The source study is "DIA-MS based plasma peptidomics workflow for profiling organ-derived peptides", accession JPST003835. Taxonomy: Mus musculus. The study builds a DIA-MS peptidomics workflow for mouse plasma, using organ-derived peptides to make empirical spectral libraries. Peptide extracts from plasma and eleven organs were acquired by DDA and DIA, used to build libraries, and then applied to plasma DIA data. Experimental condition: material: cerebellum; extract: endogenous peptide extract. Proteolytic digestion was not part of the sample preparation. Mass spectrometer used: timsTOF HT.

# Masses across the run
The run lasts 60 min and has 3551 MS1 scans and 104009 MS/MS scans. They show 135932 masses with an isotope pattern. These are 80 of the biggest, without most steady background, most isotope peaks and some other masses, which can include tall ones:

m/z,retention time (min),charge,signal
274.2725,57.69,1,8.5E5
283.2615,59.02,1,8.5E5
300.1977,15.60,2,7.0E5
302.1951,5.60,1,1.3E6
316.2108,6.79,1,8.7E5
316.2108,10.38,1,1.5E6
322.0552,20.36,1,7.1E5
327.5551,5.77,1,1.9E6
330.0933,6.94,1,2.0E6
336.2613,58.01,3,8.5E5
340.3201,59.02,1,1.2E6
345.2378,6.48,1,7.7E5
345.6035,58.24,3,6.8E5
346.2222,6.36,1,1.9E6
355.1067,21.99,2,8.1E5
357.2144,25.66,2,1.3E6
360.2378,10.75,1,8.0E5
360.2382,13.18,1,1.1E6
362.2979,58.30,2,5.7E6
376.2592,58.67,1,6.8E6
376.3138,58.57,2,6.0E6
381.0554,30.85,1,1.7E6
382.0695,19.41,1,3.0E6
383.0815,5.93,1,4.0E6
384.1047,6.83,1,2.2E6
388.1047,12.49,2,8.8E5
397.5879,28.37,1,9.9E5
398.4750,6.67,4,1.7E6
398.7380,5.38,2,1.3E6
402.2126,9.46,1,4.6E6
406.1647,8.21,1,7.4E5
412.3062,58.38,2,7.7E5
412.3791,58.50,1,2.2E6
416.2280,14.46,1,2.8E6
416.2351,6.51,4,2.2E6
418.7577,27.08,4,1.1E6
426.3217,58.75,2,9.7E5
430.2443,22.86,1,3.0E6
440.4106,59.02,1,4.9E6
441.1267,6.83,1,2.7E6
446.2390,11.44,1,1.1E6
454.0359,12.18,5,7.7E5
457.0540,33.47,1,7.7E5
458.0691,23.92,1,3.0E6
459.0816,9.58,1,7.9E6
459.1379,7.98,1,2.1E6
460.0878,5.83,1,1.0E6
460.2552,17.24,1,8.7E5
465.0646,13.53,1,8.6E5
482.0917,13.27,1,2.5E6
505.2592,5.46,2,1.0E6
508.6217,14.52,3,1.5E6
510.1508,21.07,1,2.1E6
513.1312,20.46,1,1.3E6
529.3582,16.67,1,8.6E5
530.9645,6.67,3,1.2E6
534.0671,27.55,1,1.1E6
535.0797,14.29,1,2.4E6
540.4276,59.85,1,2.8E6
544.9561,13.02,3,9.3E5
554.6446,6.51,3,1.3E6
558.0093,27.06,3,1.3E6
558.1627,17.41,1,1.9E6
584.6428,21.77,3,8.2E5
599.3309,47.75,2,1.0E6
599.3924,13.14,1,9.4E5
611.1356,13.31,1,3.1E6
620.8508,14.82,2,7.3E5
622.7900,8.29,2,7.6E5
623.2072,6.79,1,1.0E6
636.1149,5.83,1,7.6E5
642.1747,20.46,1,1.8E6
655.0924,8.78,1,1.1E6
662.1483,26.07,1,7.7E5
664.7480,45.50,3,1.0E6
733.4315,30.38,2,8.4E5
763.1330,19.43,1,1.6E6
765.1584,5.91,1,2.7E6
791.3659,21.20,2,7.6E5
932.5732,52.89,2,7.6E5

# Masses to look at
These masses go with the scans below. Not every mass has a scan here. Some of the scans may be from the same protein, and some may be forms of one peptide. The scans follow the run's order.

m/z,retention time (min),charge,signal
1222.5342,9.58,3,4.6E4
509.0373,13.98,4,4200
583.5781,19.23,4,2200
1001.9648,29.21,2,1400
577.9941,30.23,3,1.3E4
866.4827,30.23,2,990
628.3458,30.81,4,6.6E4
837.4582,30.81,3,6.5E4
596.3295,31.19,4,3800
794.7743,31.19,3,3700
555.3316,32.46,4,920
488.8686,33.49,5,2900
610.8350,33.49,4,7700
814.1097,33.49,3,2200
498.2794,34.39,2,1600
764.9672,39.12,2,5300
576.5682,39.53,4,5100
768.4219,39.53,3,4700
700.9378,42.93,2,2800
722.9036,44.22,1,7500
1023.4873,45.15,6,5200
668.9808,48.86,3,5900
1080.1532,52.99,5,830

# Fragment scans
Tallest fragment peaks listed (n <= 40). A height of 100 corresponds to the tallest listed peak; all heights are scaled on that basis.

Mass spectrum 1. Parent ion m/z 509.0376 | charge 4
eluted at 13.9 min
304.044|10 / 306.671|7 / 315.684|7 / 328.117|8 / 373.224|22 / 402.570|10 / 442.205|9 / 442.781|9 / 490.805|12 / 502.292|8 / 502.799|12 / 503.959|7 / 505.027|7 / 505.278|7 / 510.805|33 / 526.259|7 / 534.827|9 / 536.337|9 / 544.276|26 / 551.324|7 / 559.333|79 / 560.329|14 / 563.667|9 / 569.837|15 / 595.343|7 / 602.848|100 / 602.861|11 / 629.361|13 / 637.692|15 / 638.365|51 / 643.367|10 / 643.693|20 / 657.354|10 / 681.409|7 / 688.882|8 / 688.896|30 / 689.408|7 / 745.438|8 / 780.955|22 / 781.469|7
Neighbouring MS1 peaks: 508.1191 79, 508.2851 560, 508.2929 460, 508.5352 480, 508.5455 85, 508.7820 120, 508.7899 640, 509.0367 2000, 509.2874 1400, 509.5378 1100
Fragment annotation: 781.469 y(6), 510.805 y(9)^2, 559.333 y(10)^2, 373.224 y(10)^3, 602.848 y(11)^2, 638.365 y(12)^2, 688.896 y(13)^2, 745.438 y(14)^2, 780.955 y(15)^2, 563.667 y(16)^3, 544.276 b(5), 657.354 b(6), 502.292 y(9)-NH3^2, 629.361 y(12)-H2O^2, 328.117 b(3)-NH3, 526.259 b(5)-H2O
Match: SQEKALTASPPAARRSLLH
Confidence: 0.99
Alternative assignments: none

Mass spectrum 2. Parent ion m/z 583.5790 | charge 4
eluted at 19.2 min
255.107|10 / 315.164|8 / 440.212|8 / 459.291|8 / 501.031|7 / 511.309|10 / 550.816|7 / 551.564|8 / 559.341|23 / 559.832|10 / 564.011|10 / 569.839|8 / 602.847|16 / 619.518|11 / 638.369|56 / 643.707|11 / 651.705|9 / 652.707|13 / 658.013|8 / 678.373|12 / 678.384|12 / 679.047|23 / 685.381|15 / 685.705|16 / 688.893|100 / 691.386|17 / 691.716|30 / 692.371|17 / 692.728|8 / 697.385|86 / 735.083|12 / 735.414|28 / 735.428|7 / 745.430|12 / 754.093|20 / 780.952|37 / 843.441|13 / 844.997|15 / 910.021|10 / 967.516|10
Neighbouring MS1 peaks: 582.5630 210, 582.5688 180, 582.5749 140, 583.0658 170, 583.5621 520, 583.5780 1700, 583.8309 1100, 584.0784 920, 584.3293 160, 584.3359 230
Against scan 1, the neutral mass is about 298.17 Da heavier. Recurring here: that scan's y(10)^2, y(11)^2, y(12)^2, y(13)^2, y(14)^2 and y(15)^2.
Fragment annotation: 559.341 y(10)^2, 602.847 y(11)^2, 638.369 y(12)^2, 688.893 y(13)^2, 745.430 y(14)^2, 780.952 y(15)^2, 844.997 y(16)^2, 678.384 y(19)^3, 697.385 y(20)^3, 735.083 y(21)^3, 551.564 y(21)^4, 754.093 y(22)^3, 550.816 y(10)-NH3^2, 735.414 y(21)^3+i
Match: AGLGSQEKALTASPPAARRSLLH
Confidence: 0.99
Alternative assignments: none

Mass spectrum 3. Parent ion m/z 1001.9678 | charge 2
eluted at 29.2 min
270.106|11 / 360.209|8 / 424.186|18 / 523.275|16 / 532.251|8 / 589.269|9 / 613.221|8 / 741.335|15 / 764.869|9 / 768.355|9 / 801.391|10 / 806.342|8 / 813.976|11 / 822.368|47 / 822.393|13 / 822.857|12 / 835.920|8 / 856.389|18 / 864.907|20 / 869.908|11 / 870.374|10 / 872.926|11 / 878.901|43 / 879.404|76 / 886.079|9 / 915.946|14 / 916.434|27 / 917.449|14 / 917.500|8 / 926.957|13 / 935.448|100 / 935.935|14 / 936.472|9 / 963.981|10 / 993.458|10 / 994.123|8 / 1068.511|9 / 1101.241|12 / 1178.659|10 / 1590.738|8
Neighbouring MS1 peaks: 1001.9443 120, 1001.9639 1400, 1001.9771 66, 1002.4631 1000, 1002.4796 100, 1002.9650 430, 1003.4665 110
Fragment annotation: 360.209 y(3), 523.275 y(4), 915.946 y(17)^2, 270.106 b(3), 424.186 b(5), 822.368 b(16)^2, 878.901 b(17)^2, 935.448 b(18)^2, 935.935 y(18)-NH3^2, 869.908 b(17)-H2O^2, 870.374 b(17)-NH3^2, 993.458 p-NH3^2, 879.404 b(17)^2+i
Match: DGPPGPGSPMSRSQEYLLD
Confidence: 0.90
Alternative assignments: none

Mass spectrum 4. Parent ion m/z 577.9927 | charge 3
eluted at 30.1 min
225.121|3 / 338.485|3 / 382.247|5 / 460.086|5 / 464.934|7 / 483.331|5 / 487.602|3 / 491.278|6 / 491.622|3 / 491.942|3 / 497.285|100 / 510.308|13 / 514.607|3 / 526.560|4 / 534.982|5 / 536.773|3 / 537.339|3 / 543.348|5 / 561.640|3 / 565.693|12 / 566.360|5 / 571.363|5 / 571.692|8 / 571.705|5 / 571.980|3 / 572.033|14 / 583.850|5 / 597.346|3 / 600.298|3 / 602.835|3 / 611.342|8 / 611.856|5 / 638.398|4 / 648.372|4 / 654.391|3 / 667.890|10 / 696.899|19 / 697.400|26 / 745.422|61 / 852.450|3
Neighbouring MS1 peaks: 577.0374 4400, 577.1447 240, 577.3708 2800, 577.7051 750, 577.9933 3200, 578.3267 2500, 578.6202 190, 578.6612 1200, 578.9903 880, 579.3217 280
Fragment annotation: 382.247 y(3), 510.308 y(4), 638.398 y(5), 583.850 y(10)^2, 648.372 y(11)^2, 696.899 y(12)^2, 464.934 y(12)^3, 745.422 y(13)^2, 497.285 y(13)^3, 534.982 y(14)^3, 852.450 b(8), 602.835 b(11)-H2O^2, 483.331 int LKQL, 697.400 y(12)^2+i
Match: [Acetyl]-SLPPEKASELKQLIH
Confidence: 0.99
Alternative assignments: none

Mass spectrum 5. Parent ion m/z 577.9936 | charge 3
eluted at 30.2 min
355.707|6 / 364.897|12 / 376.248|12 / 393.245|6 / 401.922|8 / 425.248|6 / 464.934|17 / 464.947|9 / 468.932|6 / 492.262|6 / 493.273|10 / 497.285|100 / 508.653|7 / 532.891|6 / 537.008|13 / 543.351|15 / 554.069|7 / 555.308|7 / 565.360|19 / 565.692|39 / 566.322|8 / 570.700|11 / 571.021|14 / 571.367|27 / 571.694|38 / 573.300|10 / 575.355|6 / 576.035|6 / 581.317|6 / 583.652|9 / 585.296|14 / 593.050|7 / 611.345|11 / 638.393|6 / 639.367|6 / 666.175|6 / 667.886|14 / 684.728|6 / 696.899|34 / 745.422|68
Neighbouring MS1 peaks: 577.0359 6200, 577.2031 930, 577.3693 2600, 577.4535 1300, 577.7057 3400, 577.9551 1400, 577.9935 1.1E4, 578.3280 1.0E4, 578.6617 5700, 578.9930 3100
The same precursor as scan 4 and at about the same time. Recurring here: scan 4's y(5), y(12)^2, y(12)^3, y(13)^2 and y(13)^3.
Fragment annotation: 638.393 y(5), 376.248 y(6)^2, 696.899 y(12)^2, 464.934 y(12)^3, 745.422 y(13)^2, 497.285 y(13)^3, 493.273 y(4)-NH3, 639.367 y(11)-H2O^2
Match: [Acetyl]-SLPPEKASELKQLIH
Confidence: 0.90
Alternative assignments: none

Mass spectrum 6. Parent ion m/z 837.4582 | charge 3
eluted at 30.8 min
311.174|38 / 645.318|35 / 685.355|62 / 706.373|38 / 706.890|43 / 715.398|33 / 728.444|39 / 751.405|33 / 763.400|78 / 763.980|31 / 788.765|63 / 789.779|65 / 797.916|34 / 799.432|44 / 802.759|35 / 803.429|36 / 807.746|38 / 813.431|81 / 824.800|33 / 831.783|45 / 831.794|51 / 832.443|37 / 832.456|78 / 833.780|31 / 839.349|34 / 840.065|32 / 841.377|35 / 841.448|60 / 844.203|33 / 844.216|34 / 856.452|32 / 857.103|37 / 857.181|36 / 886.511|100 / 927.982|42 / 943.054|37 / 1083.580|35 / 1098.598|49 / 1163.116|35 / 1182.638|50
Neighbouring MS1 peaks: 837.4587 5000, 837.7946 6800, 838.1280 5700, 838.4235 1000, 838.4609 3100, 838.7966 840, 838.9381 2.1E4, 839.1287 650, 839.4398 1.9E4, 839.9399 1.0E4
Fragment annotation: 728.444 y(6), 886.511 y(8), 1098.598 y(20)^2, 1163.116 y(21)^2, 685.355 b(6), 763.400 b(14)^2, 841.448 b(16)^2, 1182.638 b(22)^2, 1083.580 y(10)-NH3, 706.373 y(13)-NH3^2, 832.443 b(16)-H2O^2, 831.783 p-NH3^3
Match: GKEQELVQAVKAEDVGTAQRLLQ
Confidence: 0.90
Alternative assignments: none

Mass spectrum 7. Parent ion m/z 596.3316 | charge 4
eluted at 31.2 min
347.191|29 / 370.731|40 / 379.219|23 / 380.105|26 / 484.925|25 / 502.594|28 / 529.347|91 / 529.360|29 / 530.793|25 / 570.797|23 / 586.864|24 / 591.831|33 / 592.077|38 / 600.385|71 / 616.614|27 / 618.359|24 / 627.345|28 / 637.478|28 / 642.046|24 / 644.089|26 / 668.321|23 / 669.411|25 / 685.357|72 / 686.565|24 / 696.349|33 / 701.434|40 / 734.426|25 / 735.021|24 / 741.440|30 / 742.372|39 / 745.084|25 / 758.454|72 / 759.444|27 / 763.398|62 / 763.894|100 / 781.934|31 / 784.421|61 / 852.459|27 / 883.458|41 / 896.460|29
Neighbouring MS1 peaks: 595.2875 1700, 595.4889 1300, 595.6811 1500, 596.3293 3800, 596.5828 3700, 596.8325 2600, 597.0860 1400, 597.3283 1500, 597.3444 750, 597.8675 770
Against scan 6, this peptide measures about 128.06 Da lighter. Recurring here: that scan's b(6) and b(14)^2. Shifted by that mass: scan 6's y(6) to 600.385 (y(5) here), y(8) to 758.454 (y(7) here).
Fragment annotation: 529.347 y(4), 600.385 y(5), 701.434 y(6), 758.454 y(7), 685.357 b(6), 784.421 b(7), 763.398 b(14)^2, 668.321 b(6)-NH3, 883.458 b(17)-NH3^2, 591.831 p-H2O^4, 592.077 p-NH3^4, 763.894 b(14)^2+i
Match: GKEQELVQAVKAEDVGTAQRLL
Confidence: 0.90
Alternative assignments: none

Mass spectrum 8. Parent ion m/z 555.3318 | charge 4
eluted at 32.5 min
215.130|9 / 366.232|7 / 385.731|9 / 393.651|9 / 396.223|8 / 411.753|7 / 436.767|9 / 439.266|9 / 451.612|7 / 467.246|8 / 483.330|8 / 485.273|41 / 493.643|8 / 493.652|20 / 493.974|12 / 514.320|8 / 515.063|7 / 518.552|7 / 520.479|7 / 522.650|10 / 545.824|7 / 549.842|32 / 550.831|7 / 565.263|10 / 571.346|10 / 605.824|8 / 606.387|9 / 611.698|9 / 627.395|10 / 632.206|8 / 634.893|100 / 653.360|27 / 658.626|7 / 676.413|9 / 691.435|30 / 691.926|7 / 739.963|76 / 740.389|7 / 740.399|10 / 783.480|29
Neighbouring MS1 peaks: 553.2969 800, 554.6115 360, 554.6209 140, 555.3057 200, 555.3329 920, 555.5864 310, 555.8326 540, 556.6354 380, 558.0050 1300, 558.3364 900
Fragment annotation: 514.320 y(9)^2, 549.842 y(10)^2, 606.387 y(11)^2, 634.893 y(12)^2, 691.435 y(13)^2, 739.963 y(14)^2, 493.643 y(14)^3, 783.480 y(15)^2, 522.650 y(15)^3, 485.273 b(5), 653.360 b(7), 740.389 b(8), 467.246 b(10)-NH3^2, 550.831 p-H2O^4, 493.974 y(14)^3+i
Match: GKALDPASPLGLALAARERALK
Confidence: 0.90
Alternative assignments: none

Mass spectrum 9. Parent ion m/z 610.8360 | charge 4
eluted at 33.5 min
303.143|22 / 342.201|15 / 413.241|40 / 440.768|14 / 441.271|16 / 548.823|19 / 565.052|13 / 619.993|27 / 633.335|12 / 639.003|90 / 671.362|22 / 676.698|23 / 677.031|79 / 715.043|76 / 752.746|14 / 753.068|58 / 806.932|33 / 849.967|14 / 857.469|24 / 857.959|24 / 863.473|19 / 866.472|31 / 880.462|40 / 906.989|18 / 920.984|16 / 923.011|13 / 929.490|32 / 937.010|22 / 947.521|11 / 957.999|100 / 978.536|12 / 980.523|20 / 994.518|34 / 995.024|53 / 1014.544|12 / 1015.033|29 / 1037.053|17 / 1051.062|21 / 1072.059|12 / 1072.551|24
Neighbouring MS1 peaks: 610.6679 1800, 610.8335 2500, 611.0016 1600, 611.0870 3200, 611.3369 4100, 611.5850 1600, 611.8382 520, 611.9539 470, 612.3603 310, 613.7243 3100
Fragment annotation: 303.143 y(2), 548.823 y(9)^2, 929.490 y(16)^2, 619.993 y(16)^3, 957.999 y(17)^2, 639.003 y(17)^3, 1014.544 y(18)^2, 676.698 y(18)^3, 1072.059 y(19)^2, 715.043 y(19)^3, 752.746 y(20)^3, 413.241 b(4), 857.469 b(16)^2, 920.984 y(16)-NH3^2, 342.201 int LLD
Match: ALLDLGGSPNYKDRRGLTPLFH
Confidence: 0.90
Alternative assignments: none

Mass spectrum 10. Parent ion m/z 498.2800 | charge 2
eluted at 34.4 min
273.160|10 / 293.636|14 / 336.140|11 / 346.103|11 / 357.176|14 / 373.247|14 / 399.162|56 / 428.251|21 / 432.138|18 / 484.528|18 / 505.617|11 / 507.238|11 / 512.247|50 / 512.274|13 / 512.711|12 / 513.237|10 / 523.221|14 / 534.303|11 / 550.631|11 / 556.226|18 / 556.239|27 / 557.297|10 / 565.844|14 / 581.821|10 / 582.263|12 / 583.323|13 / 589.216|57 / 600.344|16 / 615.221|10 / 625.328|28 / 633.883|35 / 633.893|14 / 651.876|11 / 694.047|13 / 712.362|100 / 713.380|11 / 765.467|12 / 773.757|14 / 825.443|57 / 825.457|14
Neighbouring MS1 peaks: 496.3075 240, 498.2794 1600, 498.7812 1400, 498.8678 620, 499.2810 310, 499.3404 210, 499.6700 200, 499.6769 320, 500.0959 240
Fragment annotation: 399.162 y(3), 512.247 y(4), 625.328 y(5), 712.362 y(6), 825.443 y(7), 357.176 int INE, 428.251 int SLIN
Match: GILSLINEH
Confidence: 0.99
Alternative assignments: none

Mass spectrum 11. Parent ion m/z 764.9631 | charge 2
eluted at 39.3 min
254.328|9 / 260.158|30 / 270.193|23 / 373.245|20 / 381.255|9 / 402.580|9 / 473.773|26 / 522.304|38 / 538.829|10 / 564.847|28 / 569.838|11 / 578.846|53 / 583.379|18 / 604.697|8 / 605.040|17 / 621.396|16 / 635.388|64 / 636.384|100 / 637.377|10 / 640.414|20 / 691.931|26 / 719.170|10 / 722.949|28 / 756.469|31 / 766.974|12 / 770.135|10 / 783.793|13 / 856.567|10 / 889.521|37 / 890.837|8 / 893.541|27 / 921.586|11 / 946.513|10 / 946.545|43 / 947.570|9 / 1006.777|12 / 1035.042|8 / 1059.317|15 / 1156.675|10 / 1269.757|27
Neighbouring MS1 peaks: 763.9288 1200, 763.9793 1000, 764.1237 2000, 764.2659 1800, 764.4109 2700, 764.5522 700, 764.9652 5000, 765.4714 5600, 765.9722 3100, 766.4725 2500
Fragment annotation: 260.158 y(2), 373.245 y(3), 583.379 y(5), 640.414 y(6), 893.541 y(9), 270.193 b(2), 636.384 b(6), 889.521 b(9), 946.545 b(10), 473.773 b(10)^2, 522.304 b(11)^2, 1156.675 b(12), 578.846 b(12)^2, 1269.757 b(13), 635.388 b(13)^2, 691.931 b(14)^2, 947.570 y(10)-NH3, 569.838 b(12)-H2O^2
Match: RLPPTAPGVGPLLLQ
Confidence: 0.99
Alternative assignments: none

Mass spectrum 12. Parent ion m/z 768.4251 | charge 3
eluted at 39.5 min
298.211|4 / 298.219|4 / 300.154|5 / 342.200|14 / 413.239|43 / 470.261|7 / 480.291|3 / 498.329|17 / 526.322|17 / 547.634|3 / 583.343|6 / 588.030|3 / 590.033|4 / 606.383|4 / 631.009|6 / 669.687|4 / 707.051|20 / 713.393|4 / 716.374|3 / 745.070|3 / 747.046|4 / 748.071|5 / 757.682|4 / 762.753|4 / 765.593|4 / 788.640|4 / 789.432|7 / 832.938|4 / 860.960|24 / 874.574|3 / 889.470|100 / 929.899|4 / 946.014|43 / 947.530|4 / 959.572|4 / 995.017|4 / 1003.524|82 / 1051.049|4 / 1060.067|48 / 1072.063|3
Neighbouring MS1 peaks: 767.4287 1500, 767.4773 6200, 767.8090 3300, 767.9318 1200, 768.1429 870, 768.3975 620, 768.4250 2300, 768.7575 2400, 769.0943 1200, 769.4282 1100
Compared with scan 9, the neutral mass is about 137.06 Da lighter. Shared peaks include scan 9's b(4). Moved by the same mass, divided by the ion's charge: scan 9's y(9)^2 to 480.291 (y(8)^2 here), y(16)^2 to 860.960 (y(15)^2 here), y(17)^2 to 889.470 (y(16)^2 here), y(18)^2 to 946.014 (y(17)^2 here), y(19)^2 to 1003.524 (y(18)^2 here).
Fragment annotation: 959.572 y(8), 480.291 y(8)^2, 860.960 y(15)^2, 889.470 y(16)^2, 946.014 y(17)^2, 1003.524 y(18)^2, 1060.067 y(19)^2, 707.051 y(19)^3, 298.211 b(3), 413.239 b(4), 526.322 b(5), 583.343 b(6), 995.017 y(18)-NH3^2, 498.329 a(5), 342.200 int LLD
Match: ALLDLGGSPNYKDRRGLTPLF
Confidence: 0.90
Alternative assignments: none

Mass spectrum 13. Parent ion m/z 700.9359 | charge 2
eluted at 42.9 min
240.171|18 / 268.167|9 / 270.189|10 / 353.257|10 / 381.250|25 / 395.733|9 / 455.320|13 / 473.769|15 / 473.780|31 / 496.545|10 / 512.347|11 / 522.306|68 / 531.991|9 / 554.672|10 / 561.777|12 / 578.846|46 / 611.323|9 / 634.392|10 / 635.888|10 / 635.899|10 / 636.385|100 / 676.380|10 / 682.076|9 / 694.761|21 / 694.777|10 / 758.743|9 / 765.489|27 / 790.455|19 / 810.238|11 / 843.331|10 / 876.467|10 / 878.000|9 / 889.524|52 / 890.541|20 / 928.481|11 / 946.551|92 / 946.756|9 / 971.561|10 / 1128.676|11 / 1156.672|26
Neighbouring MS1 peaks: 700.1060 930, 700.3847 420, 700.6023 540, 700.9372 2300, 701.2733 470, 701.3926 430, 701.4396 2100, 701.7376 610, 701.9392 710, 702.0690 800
Against scan 11, the neutral mass is about 128.05 Da lighter. Recurring here: scan 11's b(2), b(6), b(9), b(10), b(10)^2, b(11)^2, b(12) and b(12)^2. Moved by the same mass: scan 11's y(5) to 455.320 (y(4) here), y(6) to 512.347 (y(5) here), y(9) to 765.489 (y(8) here).
Fragment annotation: 455.320 y(4), 512.347 y(5), 765.489 y(8), 270.189 b(2), 636.385 b(6), 790.455 b(8), 395.733 b(8)^2, 889.524 b(9), 946.551 b(10), 473.780 b(10)^2, 522.306 b(11)^2, 1156.672 b(12), 578.846 b(12)^2, 268.167 int GPL, 381.250 int GPLL
Match: RLPPTAPGVGPLLL
Confidence: 0.99
Alternative assignments: none

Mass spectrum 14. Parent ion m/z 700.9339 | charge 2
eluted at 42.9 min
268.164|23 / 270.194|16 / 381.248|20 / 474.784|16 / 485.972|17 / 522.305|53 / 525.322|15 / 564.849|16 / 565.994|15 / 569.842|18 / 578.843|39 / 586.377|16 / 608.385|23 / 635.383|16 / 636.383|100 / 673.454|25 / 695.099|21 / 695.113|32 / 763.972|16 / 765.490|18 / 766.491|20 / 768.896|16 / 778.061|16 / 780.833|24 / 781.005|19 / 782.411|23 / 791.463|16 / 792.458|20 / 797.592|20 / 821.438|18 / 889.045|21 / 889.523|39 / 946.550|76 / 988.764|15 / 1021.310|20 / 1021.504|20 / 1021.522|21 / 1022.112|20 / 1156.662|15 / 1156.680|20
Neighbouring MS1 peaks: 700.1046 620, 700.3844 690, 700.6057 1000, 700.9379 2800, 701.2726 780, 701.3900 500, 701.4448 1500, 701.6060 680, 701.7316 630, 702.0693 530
The same precursor as scan 13 and at about the same time. The peaks in common include scan 13's b(2), b(6), b(9), b(10), b(11)^2, b(12), b(12)^2 and y(8).
Fragment annotation: 765.490 y(8), 270.194 b(2), 636.383 b(6), 889.523 b(9), 946.550 b(10), 522.305 b(11)^2, 1156.680 b(12), 578.843 b(12)^2, 635.383 b(13)^2, 569.842 b(12)-H2O^2, 608.385 a(6), 268.164 int GPL, 381.248 int GPLL
Match: RLPPTAPGVGPLLL
Confidence: 0.99
Alternative assignments: none

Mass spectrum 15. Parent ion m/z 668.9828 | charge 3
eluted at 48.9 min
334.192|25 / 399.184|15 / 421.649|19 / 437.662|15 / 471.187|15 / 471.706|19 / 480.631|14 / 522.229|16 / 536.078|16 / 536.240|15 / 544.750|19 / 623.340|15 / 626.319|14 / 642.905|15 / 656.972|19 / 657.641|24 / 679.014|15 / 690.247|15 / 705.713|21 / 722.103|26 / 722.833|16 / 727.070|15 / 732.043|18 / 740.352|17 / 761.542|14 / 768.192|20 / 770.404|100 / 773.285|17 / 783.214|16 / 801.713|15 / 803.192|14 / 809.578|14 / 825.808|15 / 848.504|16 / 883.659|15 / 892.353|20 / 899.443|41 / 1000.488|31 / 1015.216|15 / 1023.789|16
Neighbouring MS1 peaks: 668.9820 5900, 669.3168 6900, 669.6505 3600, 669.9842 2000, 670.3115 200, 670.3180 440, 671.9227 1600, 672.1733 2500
Fragment annotation: 623.340 y(5), 770.404 y(6), 899.443 y(7), 1000.488 y(8), 892.353 b(7), 544.750 b(9)-H2O^2
Match: QYFHNSDLTEFMRLFG
Confidence: 0.90
Alternative assignments: none

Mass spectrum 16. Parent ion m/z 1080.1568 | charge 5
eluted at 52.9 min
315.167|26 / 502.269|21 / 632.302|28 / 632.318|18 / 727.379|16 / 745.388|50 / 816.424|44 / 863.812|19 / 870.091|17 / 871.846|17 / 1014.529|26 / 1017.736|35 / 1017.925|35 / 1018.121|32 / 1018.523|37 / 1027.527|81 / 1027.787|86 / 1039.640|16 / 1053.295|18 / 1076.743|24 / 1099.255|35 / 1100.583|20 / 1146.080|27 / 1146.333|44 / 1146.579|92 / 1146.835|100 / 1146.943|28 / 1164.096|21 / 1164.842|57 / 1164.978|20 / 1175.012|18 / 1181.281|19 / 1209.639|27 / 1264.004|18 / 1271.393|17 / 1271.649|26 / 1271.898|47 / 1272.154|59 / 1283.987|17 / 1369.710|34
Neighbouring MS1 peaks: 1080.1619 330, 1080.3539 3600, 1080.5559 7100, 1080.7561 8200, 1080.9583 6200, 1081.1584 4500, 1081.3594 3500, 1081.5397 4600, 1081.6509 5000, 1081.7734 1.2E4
Fragment annotation: none made
Match: unidentified

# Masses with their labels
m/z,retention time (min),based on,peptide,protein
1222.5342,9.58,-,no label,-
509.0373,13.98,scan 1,SQEKALTASPPAARRSLLH,Shank1
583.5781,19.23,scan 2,AGLGSQEKALTASPPAARRSLLH,Shank1
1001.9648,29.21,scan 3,DGPPGPGSPMSRSQEYLLD,Caskin1
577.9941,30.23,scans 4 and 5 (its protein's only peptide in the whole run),[Acetyl]-SLPPEKASELKQLIH,Cep76 (rests on one peptide)
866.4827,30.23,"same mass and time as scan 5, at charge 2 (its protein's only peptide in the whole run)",[Acetyl]-SLPPEKASELKQLIH,Cep76 (rests on one peptide)
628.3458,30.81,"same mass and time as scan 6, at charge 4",GKEQELVQAVKAEDVGTAQRLLQ,Caskin1
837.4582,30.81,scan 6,GKEQELVQAVKAEDVGTAQRLLQ,Caskin1
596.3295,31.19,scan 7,GKEQELVQAVKAEDVGTAQRLL,Caskin1
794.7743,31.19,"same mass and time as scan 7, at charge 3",GKEQELVQAVKAEDVGTAQRLL,Caskin1
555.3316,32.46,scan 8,GKALDPASPLGLALAARERALK,Shank1
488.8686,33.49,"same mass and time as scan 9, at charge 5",ALLDLGGSPNYKDRRGLTPLFH,Shank1
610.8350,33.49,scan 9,ALLDLGGSPNYKDRRGLTPLFH,Shank1
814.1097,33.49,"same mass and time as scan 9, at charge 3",ALLDLGGSPNYKDRRGLTPLFH,Shank1
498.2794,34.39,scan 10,GILSLINEH,Tpp1
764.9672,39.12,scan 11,RLPPTAPGVGPLLLQ,Shank1
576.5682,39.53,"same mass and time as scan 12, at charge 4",ALLDLGGSPNYKDRRGLTPLF,Shank1
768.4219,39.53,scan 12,ALLDLGGSPNYKDRRGLTPLF,Shank1
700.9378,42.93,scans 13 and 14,RLPPTAPGVGPLLL,Shank1
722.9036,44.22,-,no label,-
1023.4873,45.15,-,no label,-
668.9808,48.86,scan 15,QYFHNSDLTEFMRLFG,Tpp1
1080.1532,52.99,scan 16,no label,-

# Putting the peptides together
- Scans 1, 2, 8, 9, 11, 12, 13 and 14: 7 peptides of SH3 and multiple ankyrin repeat domains protein 1 (Shank1, D3YZU1). These scans cover residues 265-286, 1348-1369 and 1430-1467 of its 2167 residues.
- Scans 3, 6 and 7: 3 peptides of Caskin-1 (Caskin1, Q6P9K8). These scans cover residues 2-24 and 716-734 of its 1431 residues.
- Scans 10 and 15: 2 peptides of Tripeptidyl-peptidase 1 (Tpp1, O89023). These scans cover residues 232-247 and 482-490 of its 562 residues.